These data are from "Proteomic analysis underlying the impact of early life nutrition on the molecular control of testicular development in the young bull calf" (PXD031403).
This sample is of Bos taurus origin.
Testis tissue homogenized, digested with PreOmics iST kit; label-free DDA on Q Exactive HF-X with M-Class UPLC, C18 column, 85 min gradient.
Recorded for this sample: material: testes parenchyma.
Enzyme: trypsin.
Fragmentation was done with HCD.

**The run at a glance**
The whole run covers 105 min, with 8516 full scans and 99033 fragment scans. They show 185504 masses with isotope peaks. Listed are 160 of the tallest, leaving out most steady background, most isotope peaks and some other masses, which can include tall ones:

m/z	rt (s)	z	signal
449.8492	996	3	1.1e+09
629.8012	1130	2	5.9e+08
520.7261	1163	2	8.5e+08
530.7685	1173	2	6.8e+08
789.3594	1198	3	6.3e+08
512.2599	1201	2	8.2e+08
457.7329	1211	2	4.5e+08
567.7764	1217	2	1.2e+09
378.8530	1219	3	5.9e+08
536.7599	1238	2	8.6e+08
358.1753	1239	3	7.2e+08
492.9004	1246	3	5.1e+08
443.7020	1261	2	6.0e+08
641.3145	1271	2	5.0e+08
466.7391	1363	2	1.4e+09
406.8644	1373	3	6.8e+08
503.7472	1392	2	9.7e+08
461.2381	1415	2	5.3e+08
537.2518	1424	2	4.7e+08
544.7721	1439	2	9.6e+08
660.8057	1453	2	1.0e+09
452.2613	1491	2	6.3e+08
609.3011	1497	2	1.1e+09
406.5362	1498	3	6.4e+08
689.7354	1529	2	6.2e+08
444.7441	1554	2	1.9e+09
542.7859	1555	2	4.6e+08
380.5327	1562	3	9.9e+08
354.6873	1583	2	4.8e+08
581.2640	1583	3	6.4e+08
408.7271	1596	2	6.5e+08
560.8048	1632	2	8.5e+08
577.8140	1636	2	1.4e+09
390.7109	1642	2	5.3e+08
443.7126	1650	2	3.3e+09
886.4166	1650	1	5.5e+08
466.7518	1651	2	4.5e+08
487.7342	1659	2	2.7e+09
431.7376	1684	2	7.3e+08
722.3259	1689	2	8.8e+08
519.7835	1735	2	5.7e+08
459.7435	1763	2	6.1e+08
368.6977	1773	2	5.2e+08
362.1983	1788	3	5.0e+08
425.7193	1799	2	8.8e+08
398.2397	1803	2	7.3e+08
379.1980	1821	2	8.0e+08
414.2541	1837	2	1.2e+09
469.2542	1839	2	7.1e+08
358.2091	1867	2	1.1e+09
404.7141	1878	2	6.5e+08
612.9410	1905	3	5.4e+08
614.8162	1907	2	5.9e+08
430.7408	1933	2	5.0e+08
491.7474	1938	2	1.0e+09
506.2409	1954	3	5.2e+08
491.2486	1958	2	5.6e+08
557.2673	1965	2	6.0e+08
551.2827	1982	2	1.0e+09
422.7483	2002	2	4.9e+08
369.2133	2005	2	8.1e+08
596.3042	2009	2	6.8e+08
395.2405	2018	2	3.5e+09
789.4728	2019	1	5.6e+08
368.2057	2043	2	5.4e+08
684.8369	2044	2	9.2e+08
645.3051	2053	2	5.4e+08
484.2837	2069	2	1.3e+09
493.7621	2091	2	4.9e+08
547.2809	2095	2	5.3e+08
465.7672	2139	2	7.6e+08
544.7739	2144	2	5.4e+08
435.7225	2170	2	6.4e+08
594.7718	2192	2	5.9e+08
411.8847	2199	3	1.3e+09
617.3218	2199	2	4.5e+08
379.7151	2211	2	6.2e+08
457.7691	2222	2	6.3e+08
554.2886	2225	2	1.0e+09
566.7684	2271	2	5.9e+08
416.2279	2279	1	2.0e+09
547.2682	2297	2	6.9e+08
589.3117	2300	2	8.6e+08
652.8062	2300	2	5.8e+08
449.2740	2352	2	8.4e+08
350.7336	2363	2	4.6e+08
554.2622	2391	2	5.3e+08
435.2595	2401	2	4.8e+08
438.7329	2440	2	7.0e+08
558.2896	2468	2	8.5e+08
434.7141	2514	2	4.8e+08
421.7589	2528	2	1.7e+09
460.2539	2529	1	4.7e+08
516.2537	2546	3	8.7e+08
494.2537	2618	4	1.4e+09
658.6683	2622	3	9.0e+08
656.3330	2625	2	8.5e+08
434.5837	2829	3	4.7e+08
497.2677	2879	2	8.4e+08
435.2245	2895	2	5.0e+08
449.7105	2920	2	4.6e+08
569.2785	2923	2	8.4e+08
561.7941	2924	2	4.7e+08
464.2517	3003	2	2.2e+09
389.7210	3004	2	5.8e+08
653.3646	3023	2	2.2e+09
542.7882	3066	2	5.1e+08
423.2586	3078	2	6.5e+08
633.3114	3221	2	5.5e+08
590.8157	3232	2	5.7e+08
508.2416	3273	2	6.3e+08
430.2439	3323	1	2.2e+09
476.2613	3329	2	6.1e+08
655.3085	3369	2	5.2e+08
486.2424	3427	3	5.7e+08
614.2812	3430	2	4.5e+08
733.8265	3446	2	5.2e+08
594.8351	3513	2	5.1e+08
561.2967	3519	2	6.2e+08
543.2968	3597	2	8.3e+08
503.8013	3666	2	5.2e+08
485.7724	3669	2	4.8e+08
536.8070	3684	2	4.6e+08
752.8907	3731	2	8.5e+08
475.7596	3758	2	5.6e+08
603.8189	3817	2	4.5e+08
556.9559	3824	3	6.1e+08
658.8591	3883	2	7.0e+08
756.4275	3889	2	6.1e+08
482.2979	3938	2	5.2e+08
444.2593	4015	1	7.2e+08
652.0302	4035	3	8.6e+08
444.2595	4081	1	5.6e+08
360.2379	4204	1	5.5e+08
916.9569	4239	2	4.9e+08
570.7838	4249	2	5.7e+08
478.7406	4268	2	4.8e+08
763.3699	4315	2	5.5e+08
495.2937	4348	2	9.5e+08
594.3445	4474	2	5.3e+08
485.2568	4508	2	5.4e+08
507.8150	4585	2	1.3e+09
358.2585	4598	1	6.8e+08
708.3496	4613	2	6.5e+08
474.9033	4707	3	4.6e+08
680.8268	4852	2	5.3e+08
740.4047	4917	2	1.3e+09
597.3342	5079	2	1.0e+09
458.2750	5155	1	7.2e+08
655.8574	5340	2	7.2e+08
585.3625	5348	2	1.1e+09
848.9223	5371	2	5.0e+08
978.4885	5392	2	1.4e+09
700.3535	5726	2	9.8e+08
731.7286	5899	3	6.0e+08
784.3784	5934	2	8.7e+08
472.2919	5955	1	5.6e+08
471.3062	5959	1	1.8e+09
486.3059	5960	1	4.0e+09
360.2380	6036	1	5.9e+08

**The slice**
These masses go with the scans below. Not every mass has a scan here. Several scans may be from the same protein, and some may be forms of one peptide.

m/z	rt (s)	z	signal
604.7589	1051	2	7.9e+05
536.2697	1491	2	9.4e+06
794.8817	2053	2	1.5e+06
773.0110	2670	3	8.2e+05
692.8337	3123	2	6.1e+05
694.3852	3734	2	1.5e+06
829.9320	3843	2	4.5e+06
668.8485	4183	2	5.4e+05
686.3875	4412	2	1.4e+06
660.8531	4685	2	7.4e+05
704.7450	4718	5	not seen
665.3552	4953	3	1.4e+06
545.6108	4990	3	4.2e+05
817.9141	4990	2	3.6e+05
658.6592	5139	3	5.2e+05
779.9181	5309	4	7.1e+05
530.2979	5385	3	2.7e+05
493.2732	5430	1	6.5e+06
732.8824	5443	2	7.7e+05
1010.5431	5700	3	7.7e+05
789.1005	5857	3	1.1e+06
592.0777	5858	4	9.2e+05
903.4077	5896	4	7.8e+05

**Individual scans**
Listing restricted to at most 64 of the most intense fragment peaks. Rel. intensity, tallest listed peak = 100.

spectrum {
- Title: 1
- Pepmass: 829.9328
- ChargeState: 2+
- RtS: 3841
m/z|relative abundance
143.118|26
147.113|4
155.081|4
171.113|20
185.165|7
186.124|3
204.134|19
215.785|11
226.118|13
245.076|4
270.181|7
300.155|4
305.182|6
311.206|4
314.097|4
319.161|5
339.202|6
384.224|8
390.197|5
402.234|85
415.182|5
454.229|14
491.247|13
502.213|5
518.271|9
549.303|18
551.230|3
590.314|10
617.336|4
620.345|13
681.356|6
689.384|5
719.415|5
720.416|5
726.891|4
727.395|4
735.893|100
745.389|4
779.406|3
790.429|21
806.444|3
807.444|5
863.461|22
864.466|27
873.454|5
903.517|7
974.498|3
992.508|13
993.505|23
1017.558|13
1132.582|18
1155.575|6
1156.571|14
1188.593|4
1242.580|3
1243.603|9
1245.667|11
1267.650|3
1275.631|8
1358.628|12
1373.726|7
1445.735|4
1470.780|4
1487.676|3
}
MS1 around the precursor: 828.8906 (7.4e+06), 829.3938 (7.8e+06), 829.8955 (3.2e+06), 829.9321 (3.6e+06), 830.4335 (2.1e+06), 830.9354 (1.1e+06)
Top hit: TSPGALDNITVVTADGK
Estimated probability: 0.99
From: Ribosome-recycling factor, mitochondrial (MRRF, Q0VCQ4)
Peak identities: 147.113 y1; 186.124 y2-H2O; 204.134 y2; 226.118 internal PGA; 300.155 internal ALD; 319.161 y3; 339.202 internal PGAL; 390.197 y4; 454.229 internal PGALD; 491.247 y5; 590.314 y6; 689.384 y7; 726.891 y15-H2O^2+; 727.395 y15-H2O^2+ isotope; 735.893 y15^2+; 779.406 y16^2+; 790.429 y8; 903.517 y9; 1017.558 y10; 1132.582 y11; 1245.667 y12; 1373.726 y14; 1470.780 y15

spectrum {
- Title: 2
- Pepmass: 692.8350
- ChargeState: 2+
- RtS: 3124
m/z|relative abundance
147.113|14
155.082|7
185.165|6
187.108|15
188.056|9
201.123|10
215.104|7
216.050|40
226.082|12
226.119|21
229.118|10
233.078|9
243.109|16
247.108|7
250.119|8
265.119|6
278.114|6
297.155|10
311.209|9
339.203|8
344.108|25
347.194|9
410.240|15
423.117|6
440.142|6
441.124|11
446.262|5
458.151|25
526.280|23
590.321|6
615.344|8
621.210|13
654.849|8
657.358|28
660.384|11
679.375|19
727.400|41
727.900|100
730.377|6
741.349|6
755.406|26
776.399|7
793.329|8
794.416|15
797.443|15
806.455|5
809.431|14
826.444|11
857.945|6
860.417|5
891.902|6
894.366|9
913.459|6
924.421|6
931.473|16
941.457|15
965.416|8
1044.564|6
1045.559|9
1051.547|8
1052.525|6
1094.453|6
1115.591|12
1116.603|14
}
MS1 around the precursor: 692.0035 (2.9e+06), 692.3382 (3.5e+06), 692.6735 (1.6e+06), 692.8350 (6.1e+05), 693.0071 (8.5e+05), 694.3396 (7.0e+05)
Top hit: DVTQSLENYTSK
Estimated probability: 0.90
From: Trafficking protein particle complex subunit 9 (TRAPPC9, Q32PH0)
Peak identities: 147.113 y1; 187.108 a2; 215.104 b2; 741.349 y6; 924.421 y8-NH3; 941.457 y8

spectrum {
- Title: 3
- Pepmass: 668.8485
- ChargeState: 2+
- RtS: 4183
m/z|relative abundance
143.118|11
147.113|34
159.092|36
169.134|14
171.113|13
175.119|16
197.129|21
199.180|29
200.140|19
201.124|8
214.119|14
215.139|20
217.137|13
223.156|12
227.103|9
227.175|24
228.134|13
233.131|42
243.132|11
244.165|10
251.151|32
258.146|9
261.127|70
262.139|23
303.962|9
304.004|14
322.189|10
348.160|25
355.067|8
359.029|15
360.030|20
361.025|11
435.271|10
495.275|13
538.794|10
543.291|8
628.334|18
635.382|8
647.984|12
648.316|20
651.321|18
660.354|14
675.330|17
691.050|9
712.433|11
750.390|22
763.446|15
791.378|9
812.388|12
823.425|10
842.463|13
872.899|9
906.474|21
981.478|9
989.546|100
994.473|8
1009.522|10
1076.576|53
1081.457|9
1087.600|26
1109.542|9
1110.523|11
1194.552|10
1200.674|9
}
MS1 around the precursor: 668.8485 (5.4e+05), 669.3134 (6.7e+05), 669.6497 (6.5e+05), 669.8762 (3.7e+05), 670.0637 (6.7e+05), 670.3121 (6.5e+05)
Top hit: M[Oxidation]LSPEQTVLFR
Estimated probability: 0.99
From: von Willebrand factor A domain-containing protein 5A (VWA5A, F1N0E6)
Peak identities: 175.119 y1; 197.129 b2-CH4SO; 233.131 a2; 261.127 b2; 322.189 y2; 348.160 b3; 435.271 y3; 495.275 y8^2+; 538.794 y9^2+; 635.382 y5; 763.446 y6; 989.546 y8; 1076.576 y9

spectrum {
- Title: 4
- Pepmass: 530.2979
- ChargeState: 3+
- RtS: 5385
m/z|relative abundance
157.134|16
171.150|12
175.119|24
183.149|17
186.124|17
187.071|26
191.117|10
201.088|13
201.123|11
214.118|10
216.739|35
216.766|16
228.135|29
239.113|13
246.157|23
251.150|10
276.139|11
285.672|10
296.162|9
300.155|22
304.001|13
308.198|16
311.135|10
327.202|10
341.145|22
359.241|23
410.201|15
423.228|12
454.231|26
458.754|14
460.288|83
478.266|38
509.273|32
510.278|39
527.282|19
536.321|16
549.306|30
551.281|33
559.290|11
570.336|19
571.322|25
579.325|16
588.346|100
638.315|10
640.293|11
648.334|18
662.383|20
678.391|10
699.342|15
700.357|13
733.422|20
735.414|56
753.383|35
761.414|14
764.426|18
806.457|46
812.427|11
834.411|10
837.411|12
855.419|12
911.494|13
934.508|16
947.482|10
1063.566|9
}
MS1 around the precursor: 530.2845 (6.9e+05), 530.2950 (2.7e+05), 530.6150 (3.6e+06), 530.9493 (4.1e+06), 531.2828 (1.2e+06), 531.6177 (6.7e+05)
Top hit: LHITALDYLAPYAK
Estimated probability: 0.90
From: Nucleolar pre-rRNA processing protein NIP7 (NIP7, A0AAA9TME3)
Peak identities: 201.123 y2-NH3; 251.150 b2; 478.266 y4; 527.282 y9^2+; 536.321 b5; 549.306 y5; 662.383 y6; 764.426 b7
Probably co-isolated: EAINVEQAFQTIAR [z=3] - 175.119 y1; 201.088 b2; 246.157 y2; 359.241 y3; 460.288 y4; 588.346 y5; 735.414 y6; 855.419 b8; 934.508 y8

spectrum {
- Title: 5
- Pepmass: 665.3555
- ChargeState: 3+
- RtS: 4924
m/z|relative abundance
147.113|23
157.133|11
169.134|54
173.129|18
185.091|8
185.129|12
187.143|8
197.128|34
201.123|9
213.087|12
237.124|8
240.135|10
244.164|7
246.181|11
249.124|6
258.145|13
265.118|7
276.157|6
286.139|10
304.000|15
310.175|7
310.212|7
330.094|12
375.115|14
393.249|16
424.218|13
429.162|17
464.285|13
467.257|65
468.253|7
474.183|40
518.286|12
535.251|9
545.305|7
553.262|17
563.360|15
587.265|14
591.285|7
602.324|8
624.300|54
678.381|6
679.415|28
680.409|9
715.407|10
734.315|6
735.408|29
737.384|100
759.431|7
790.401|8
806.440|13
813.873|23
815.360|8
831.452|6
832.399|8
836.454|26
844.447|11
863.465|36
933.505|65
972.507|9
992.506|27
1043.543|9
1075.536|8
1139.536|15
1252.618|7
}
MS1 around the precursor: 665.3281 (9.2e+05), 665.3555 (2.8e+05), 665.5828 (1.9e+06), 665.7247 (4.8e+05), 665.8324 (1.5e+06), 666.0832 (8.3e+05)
Top hit: TYITDPVPAPC[Carbamidomethyl]VPPLQPK selected as M+1
Estimated probability: 0.40
From: LIM domain containing preferred translocation partner in lipoma (LPP, E1BMD6), if the peptide is right
Peak identities: 147.113 y1; 237.124 a2; 244.164 y2; 265.118 b2; 518.286 y9^2+; 602.324 y11^2+; 679.415 y6; 790.401 b7

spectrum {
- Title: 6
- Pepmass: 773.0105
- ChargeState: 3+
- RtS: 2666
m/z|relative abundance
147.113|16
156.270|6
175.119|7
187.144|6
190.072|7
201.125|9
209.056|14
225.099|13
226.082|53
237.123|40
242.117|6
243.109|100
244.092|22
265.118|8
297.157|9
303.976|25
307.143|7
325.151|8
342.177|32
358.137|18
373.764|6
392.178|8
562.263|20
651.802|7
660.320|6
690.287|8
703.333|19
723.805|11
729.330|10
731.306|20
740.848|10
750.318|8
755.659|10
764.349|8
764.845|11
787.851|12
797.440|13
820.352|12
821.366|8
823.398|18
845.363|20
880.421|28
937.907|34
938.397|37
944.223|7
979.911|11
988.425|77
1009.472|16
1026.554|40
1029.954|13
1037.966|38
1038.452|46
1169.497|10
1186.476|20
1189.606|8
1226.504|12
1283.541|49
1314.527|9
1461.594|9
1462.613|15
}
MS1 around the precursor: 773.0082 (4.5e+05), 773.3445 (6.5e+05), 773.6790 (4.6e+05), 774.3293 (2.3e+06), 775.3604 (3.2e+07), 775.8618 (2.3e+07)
Top hit: NQVTGQDIFQDNHEEGPTC[Carbamidomethyl]K
Estimated probability: 0.99
From: X-ray repair cross-complementing protein 5 (XRCC5, A0AAA9T9H6)
Peak identities: 147.113 y1; 201.125 internal VT; 225.099 b2-H2O; 226.082 b2-NH3; 243.109 b2; 244.092 internal QD; 307.143 y2; 325.151 b3-NH3; 342.177 b3; 358.137 internal QDN; 562.263 y5; 731.306 y12^2+; 787.851 y13^2+; 820.352 y7; 845.363 y14^2+; 937.907 y16^2+; 979.911 y17-NH3^2+; 988.425 y17^2+; 1037.966 y18^2+; 1186.476 y10; 1314.527 y11; 1461.594 y12

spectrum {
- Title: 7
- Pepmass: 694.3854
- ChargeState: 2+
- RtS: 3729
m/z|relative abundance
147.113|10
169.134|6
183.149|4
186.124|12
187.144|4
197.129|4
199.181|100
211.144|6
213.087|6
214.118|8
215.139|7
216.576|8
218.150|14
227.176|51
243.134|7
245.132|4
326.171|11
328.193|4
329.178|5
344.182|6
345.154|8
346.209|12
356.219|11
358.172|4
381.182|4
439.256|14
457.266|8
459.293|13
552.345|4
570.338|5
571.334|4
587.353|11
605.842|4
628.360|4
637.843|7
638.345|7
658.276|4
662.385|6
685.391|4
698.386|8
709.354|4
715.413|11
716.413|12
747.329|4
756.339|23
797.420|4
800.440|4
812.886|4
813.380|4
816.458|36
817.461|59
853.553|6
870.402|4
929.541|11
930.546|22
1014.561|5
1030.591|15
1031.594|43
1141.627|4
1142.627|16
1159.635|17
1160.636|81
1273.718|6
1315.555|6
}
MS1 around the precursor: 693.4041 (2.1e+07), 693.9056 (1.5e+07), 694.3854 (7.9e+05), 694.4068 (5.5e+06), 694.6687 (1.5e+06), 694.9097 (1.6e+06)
Top hit: LPLNQISQISM[Oxidation]K
Estimated probability: 0.60
From: Ribosome-recycling factor, mitochondrial (MRRF, Q0VCQ4), if the peptide is right
Peak identities: 147.113 y1; 183.149 a2; 211.144 b2; 381.182 y3; 605.842 y11-CH4SO^2+; 637.843 y11^2+; 638.345 y11^2+ isotope; 662.385 b6-NH3; 709.354 y6
Probably co-isolated: IIETLTQQLQAK [z=2] - 218.150 y2; 227.176 b2; 346.209 y3; 356.219 b3; 457.266 b4; 459.293 y4; 587.353 y5; 715.413 y6; 816.458 y7; 929.541 y8; 1030.591 y9; 1159.635 y10

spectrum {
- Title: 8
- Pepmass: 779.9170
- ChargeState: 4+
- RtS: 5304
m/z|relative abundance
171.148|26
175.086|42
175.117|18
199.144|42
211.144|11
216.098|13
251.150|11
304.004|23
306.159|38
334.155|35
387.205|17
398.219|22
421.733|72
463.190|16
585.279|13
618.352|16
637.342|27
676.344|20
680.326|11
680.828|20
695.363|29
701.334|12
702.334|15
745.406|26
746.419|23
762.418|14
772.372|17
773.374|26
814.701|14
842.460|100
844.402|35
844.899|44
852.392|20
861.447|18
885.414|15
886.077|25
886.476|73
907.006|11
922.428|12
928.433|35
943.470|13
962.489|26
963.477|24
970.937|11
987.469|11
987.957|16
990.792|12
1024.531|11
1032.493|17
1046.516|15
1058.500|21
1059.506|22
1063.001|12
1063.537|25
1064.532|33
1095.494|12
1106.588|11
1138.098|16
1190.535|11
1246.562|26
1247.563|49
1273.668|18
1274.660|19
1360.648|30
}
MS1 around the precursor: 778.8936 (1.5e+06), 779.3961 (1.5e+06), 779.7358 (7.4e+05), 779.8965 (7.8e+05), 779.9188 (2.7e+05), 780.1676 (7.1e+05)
Top hit: ALHPQEPLPPIQQHILSM[Oxidation]LDPPTEVTAK
Estimated probability: 0.90
From: X-ray repair cross-complementing protein 5 (XRCC5, A0AAA9T9H6)
Peak identities: 387.205 b7^2+; 421.733 y8^2+; 676.344 b6; 745.406 y7; 842.460 y8; 886.476 b8; 907.006 b16^2+; 962.489 y17^2+; 1138.098 b20^2+

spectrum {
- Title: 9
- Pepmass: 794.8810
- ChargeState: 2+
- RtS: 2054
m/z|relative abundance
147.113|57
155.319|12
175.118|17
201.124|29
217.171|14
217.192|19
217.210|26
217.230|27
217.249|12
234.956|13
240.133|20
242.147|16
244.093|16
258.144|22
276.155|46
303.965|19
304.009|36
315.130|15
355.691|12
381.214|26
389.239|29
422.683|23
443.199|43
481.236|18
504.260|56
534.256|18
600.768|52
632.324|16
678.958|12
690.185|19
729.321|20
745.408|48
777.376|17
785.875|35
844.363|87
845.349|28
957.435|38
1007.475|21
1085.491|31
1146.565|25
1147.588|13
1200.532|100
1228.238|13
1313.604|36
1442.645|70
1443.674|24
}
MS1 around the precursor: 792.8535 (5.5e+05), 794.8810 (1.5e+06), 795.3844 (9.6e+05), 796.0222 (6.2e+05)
Top hit: GGRGDAGSADIQDLEK
Estimated probability: 0.99
From: Signal recognition particle receptor subunit beta (A0AAA9TYX6)
Peak identities: 147.113 y1; 242.147 internal IQ; 244.093 internal QD; 258.144 y2-H2O; 276.155 y2; 389.239 y3; 422.683 b10^2+; 443.199 b5; 504.260 y4; 600.768 b13^2+; 632.324 y5; 729.321 b9; 745.408 y6; 785.875 prec-H2O^2+; 844.363 b10; 957.435 b11; 1085.491 b12; 1146.565 y11; 1200.532 b13; 1313.604 b14; 1442.645 b15

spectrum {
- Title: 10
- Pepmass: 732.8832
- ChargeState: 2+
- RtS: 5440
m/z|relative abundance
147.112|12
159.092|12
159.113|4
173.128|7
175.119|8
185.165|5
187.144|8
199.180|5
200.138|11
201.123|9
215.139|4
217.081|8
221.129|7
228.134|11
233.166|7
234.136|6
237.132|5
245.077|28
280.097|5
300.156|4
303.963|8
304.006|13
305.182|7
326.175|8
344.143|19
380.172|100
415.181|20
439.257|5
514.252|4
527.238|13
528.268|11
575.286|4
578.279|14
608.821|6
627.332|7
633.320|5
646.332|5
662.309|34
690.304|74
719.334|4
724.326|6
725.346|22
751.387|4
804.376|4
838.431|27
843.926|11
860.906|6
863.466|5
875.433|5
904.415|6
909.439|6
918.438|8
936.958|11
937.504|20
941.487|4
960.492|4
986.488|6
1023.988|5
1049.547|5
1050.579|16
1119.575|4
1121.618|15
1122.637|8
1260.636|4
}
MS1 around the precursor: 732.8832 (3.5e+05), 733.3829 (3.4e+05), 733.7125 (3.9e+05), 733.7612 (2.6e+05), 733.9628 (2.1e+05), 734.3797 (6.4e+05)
Top hit: DEVALVLFGTDGTK
Estimated probability: 0.99
From: X-ray repair cross-complementing protein 5 (XRCC5, A0AAA9T9H6)
Peak identities: 147.112 y1; 217.081 a2; 245.077 b2; 300.156 internal EVA; 305.182 y3; 344.143 b3; 415.181 b4; 528.268 b5; 578.279 y6; 627.332 b6; 725.346 y7; 838.431 y8; 937.504 y9; 1050.579 y10; 1121.618 y11

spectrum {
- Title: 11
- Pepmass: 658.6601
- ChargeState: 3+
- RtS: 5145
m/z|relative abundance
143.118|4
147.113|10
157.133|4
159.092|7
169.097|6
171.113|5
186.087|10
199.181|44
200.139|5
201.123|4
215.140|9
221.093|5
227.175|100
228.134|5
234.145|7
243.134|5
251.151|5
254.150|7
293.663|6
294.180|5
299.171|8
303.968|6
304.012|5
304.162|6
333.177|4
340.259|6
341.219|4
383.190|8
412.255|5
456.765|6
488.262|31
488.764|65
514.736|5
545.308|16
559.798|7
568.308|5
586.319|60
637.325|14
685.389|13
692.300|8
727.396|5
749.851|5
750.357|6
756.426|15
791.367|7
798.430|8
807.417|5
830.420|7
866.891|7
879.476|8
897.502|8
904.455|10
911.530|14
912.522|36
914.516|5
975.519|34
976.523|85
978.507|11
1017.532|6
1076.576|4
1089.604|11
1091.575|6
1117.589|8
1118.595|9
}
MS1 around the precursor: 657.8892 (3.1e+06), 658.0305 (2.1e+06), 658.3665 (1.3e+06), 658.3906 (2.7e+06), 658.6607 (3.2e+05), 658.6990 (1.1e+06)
Top hit: HLM[Oxidation]RPDFDLLEDIESK
Estimated probability: 0.90
From: X-ray repair cross-complementing protein 5 (XRCC5, A0AAA9T9H6)
Peak identities: 147.113 y1; 234.145 y2; 251.151 b2; 514.736 b8^2+; 637.325 prec-CH4SO^3+; 749.851 b12^2+; 750.357 b12^2+ isotope

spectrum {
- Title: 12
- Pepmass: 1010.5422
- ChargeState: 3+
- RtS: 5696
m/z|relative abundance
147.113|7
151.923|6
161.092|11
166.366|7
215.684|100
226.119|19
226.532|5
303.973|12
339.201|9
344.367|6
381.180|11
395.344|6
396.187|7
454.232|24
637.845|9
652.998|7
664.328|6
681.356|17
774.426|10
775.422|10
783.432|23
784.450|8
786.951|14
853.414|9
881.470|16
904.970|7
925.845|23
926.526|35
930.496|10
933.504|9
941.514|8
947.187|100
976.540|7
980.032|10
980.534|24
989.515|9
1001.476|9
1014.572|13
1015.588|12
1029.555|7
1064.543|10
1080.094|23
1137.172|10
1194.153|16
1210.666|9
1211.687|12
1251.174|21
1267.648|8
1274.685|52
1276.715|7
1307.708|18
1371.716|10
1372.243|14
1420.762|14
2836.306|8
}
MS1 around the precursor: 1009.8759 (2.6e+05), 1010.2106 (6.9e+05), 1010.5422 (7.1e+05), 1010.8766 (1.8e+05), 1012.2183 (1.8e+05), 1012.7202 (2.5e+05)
Top hit: TSPGALDNITVVTADGKLPLNQISQISM[Oxidation]K selected as M+2
Estimated probability: 0.90
From: Ribosome-recycling factor, mitochondrial (MRRF, Q0VCQ4)
Peak identities: 147.113 y1; 161.092 a2; 226.119 internal PGA; 339.201 internal PGAL; 381.180 y3; 396.187 b5-H2O; 454.232 internal PGALD; 637.845 y11^2+; 786.951 y14^2+; 930.496 y17^2+; 947.187 y27^3+; 980.032 y18^2+; 980.534 y18^2+ isotope; 1029.555 y19^2+; 1064.543 y9; 1080.094 y20^2+; 1251.174 y23^2+; 1274.685 y11; 1307.708 y24^2+; 1371.716 y26^2+

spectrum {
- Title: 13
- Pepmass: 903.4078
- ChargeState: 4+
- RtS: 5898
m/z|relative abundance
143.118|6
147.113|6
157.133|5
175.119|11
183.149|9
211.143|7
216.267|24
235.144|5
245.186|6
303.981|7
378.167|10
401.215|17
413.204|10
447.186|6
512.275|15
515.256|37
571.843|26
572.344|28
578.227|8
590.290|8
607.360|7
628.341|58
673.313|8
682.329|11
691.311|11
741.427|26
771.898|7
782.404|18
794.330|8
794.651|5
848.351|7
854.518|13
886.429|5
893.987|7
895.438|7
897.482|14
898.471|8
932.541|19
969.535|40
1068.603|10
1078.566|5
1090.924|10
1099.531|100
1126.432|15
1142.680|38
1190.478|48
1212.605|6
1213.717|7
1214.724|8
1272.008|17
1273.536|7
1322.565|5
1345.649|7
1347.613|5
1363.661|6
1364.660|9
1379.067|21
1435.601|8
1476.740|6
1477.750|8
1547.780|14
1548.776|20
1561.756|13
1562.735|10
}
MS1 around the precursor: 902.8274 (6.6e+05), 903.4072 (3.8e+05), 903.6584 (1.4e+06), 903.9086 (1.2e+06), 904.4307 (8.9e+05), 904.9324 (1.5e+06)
Top hit: YDDSQDHFC[Carbamidomethyl]ELDDERSPAAQYVDLLLNPER
Estimated probability: 0.90
From: Endoplasmic reticulum oxidoreductase 1 beta (ERO1B, A0AAA9S6N7)
Peak identities: 175.119 y1; 378.167 internal YVD; 401.215 y3; 515.256 y4; 628.341 y5; 741.427 y6; 848.351 b21^3+; 854.518 y7; 969.535 y8; 1068.603 y9; 1090.924 b18^2+; 1126.432 b19^2+; 1190.478 b20^2+; 1272.008 b21^2+; 1379.067 b23^2+; 1435.601 b24^2+

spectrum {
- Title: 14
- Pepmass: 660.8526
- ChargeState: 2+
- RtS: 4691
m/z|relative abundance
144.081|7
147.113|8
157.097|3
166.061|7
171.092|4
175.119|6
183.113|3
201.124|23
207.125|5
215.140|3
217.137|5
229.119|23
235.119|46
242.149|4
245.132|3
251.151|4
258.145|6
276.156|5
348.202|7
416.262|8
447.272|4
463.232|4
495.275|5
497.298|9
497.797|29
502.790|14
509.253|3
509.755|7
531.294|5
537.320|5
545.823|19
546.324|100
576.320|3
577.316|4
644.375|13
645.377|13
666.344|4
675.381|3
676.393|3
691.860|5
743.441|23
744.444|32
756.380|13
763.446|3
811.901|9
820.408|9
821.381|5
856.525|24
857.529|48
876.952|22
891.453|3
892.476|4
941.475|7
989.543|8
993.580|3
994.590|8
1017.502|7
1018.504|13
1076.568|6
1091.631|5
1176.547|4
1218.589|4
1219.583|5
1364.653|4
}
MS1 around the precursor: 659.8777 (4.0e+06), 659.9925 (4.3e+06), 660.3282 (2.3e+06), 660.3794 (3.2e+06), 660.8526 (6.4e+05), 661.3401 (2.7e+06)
Compared with scan 3, this peptide measures about 15.99 Da lighter. Shared peaks include that scan's y1, y6, y8, y8^2+ and y9. Moved by the same mass: that scan's b2 to 245.132.
Top hit: MLSPEQTVLFR
Estimated probability: 0.90
From: von Willebrand factor A domain-containing protein 5A (VWA5A, F1N0E6)
Peak identities: 175.119 y1; 217.137 a2; 245.132 b2; 495.275 y8^2+; 763.446 y6; 989.543 y8; 1076.568 y9

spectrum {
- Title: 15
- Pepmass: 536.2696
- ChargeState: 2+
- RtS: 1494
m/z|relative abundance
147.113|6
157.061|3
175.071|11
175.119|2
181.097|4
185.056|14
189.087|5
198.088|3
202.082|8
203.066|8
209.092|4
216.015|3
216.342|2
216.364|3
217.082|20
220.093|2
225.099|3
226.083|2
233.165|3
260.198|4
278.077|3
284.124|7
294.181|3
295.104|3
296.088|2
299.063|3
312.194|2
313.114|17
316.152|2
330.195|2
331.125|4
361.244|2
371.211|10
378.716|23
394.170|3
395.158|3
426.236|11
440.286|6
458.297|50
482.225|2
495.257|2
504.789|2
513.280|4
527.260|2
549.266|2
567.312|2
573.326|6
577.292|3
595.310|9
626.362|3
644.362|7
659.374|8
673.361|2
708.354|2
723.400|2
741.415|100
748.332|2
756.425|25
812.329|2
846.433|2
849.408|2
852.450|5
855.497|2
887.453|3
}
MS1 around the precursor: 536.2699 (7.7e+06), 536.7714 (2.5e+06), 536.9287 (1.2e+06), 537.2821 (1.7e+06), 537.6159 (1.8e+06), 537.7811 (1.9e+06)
Top hit: DSQPADPTLK
Estimated probability: 0.99
From: Glutathione S-transferase theta-1 (GSTT1, Q2NL00)
Peak identities: 147.113 y1; 175.071 a2; 185.056 b2-H2O; 203.066 b2; 260.198 y2; 284.124 internal PAD; 294.181 internal PTL-H2O; 312.194 internal PTL; 313.114 b3-H2O; 331.125 b3; 361.244 y3; 371.211 y7^2+; 426.236 y8-H2O^2+; 440.286 y4-H2O; 458.297 y4; 482.225 internal PADPT; 527.260 prec-H2O^2+; 573.326 y5; 595.310 internal PADPTL; 644.362 y6; 723.400 y7-H2O; 741.415 y7; 852.450 y8-NH3
Probably co-isolated: SEVPPSTQVK [z=2] - 217.082 b2; 316.152 b3; 659.374 y6; 756.425 y7; 855.497 y8

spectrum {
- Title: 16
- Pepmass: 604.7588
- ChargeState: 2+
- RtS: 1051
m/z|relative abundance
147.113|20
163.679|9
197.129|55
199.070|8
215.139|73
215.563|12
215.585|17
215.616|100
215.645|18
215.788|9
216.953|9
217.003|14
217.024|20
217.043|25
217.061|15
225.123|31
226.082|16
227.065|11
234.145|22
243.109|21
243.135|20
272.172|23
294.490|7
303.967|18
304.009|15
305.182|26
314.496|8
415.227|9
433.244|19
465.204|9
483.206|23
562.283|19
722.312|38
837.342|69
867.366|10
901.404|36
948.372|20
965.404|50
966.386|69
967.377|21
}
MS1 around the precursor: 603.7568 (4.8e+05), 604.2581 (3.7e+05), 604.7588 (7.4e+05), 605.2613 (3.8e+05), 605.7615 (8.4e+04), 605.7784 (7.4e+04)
Top hit: ELEDC[Carbamidomethyl]EQASK
Estimated probability: 0.99
From: Endoplasmic reticulum oxidoreductase 1 beta (ERO1B, A0AAA9S6N7)
Peak identities: 147.113 y1; 215.139 a2; 225.123 b2-H2O; 234.145 y2; 243.135 b2; 305.182 y3; 415.227 y4-H2O; 433.244 y4; 562.283 y5; 722.312 y6; 837.342 y7; 948.372 y8-H2O; 966.386 y8

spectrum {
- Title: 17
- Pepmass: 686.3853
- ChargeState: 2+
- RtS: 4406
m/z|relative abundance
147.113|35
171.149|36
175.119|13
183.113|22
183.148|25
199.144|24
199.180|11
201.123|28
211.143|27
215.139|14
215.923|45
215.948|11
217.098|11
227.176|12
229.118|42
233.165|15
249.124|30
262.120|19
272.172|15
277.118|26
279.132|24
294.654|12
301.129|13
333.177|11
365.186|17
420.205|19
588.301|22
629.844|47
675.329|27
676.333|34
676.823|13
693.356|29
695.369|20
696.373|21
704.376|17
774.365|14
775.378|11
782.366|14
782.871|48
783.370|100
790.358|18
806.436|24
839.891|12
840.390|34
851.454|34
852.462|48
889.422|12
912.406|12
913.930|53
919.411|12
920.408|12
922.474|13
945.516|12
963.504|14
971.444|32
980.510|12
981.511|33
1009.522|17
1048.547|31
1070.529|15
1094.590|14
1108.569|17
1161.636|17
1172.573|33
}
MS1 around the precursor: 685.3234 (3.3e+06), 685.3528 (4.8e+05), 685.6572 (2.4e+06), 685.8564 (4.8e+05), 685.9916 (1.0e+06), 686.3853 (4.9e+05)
Top hit: LPLNQISQISMK
Estimated probability: 0.99
From: Ribosome-recycling factor, mitochondrial (MRRF, Q0VCQ4)
Peak identities: 147.113 y1; 183.148 a2; 211.143 b2; 365.186 y3; 629.844 y11^2+; 676.333 y6-NH3; 693.356 y6; 806.436 y7; 1048.547 y9; 1161.636 y10
Probably co-isolated: LDFNPDRYLEDSPASGEK [z=3] - 229.118 b2; 333.177 y3; 420.205 y4; 588.301 y6; 675.329 y7; 790.358 y8

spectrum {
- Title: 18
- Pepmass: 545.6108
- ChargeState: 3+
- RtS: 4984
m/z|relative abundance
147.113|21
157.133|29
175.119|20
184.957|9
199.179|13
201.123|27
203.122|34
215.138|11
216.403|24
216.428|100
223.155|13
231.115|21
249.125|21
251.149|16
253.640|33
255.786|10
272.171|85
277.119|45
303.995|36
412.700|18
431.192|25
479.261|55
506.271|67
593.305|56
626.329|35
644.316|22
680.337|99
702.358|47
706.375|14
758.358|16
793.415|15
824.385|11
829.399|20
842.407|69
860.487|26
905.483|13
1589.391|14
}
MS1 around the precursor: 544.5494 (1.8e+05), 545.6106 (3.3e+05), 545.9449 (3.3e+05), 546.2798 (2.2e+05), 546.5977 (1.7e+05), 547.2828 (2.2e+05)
Top hit: HIEVFTDLSSPFSR
Estimated probability: 0.99
From: X-ray repair cross-complementing protein 5 (XRCC5, A0AAA9T9H6)
Peak identities: 175.119 y1; 201.123 internal LS; 223.155 a2; 231.115 internal FT-H2O; 249.125 internal FT; 251.149 b2; 253.640 y4^2+; 412.700 b7-H2O^2+; 479.261 b4; 506.271 y4; 593.305 y5; 626.329 b5; 680.337 y6; 793.415 y7; 824.385 b7-H2O; 842.407 b7

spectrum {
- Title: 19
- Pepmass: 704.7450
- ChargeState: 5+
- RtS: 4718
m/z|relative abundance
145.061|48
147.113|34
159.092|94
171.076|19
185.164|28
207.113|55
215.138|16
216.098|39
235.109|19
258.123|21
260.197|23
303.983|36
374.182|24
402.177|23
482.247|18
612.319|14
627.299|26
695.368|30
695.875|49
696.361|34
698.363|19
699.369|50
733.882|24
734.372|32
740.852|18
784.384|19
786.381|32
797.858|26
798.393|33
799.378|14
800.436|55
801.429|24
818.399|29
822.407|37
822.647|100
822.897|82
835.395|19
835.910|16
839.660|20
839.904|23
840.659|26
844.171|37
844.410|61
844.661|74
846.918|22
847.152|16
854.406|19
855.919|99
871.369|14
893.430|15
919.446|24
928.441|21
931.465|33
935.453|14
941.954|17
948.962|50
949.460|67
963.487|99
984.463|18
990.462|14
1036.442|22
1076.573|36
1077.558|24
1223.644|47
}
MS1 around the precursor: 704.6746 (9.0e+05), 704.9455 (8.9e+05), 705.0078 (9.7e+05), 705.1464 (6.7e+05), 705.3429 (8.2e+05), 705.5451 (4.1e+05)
Top hit: not identified
Part of the spectrum fits: SGAWDESGVFIYTTSNHIK [z=3] - 145.061 b2; 147.113 y1; 216.098 b3; 260.197 y2; 402.177 b4; 963.487 y8; 1036.442 b10; 1076.573 y9; 1223.644 y10

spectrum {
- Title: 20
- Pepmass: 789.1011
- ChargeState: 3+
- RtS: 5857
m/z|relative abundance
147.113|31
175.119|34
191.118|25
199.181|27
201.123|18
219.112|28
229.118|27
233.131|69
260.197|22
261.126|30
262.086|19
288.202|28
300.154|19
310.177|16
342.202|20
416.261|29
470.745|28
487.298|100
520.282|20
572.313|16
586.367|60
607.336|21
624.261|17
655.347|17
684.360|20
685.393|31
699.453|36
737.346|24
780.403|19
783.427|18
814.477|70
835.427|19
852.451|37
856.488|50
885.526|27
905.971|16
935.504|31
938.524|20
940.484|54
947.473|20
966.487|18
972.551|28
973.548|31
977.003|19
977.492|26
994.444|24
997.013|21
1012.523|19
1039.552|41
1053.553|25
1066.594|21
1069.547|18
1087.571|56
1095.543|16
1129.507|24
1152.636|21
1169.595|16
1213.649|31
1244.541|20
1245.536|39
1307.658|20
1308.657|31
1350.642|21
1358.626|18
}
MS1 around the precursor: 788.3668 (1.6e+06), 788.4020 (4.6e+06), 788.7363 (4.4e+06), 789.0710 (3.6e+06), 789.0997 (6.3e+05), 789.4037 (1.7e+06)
Top hit: QRVEAAVGEVLFQEAHEVILK
Estimated probability: 0.99
From: Glutathione S-transferase theta-1 (GSTT1, Q2NL00)
Peak identities: 147.113 y1; 260.197 y2; 300.154 internal VEA; 342.202 internal EVL; 470.745 b9^2+; 520.282 b10^2+; 607.336 y10^2+; 655.347 b6; 783.427 prec-NH3^3+; 938.524 y8; 940.484 b9; 947.473 b17^2+; 997.013 b18^2+; 1039.552 b10; 1053.553 b19^2+; 1066.594 y9; 1152.636 b11; 1213.649 y10
Probably co-isolated: M[Oxidation]LPTIIADNAGYDSADLVAQLR [z=3] - 175.119 y1; 261.126 b2; 288.202 y2; 416.261 y3; 487.298 y4; 572.313 b5; 586.367 y5; 685.393 b6; 699.453 y6; 814.477 y7; 972.551 y9; 1087.571 y10; 1307.658 y12

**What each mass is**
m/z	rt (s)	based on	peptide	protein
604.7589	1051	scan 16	ELEDC[Carbamidomethyl]EQASK	ERO1B
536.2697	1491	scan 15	DSQPADPTLK	GSTT1
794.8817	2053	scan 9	GGRGDAGSADIQDLEK	Signal recognition particle receptor subunit beta (A0AAA9TYX6)
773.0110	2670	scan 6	NQVTGQDIFQDNHEEGPTC[Carbamidomethyl]K	XRCC5
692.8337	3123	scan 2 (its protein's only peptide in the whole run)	DVTQSLENYTSK	TRAPPC9 (rests on one peptide)
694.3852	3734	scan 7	LPLNQISQISM[Oxidation]K (uncertain)	MRRF, if the peptide is right
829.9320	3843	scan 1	TSPGALDNITVVTADGK	MRRF
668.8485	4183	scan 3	M[Oxidation]LSPEQTVLFR	VWA5A
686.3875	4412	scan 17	LPLNQISQISMK	MRRF
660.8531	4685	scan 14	MLSPEQTVLFR	VWA5A
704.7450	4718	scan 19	unassigned	-
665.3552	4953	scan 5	TYITDPVPAPC[Carbamidomethyl]VPPLQPK selected as M+1 (only a guess)	LPP, if the peptide is right
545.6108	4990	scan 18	HIEVFTDLSSPFSR	XRCC5
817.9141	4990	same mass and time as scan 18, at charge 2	HIEVFTDLSSPFSR	XRCC5
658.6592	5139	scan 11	HLM[Oxidation]RPDFDLLEDIESK	XRCC5
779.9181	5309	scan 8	ALHPQEPLPPIQQHILSM[Oxidation]LDPPTEVTAK	XRCC5
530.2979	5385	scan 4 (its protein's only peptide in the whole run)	LHITALDYLAPYAK	NIP7 (rests on one peptide)
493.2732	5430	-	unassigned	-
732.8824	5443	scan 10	DEVALVLFGTDGTK	XRCC5
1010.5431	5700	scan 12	TSPGALDNITVVTADGKLPLNQISQISM[Oxidation]K selected as M+2	MRRF
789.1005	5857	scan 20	QRVEAAVGEVLFQEAHEVILK	GSTT1
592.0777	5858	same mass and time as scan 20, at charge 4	QRVEAAVGEVLFQEAHEVILK	GSTT1
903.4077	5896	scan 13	YDDSQDHFC[Carbamidomethyl]ELDDERSPAAQYVDLLLNPER	ERO1B

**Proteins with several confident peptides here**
- Scans 1, 12 and 17: 3 peptides of Ribosome-recycling factor, mitochondrial (MRRF, Q0VCQ4). These scans cover residues 111-139 of its 262 residues. Scan 7 may belong here too.
- Scans 6, 8, 10, 11 and 18: 5 peptides of X-ray repair cross-complementing protein 5 (XRCC5, A0AAA9T9H6). These scans cover residues 52-65, 82-97, 131-144, 498-525 and 547-566 of its 783 residues.
- Scans 13 and 16: 2 peptides of Endoplasmic reticulum oxidoreductase 1 beta (ERO1B, A0AAA9S6N7). These scans cover residues 147-156 and 178-207 of its 488 residues.
- Scans 15 and 20: 2 peptides of Glutathione S-transferase theta-1 (GSTT1, Q2NL00). These scans cover residues 196-216 and 219-228 of its 240 residues.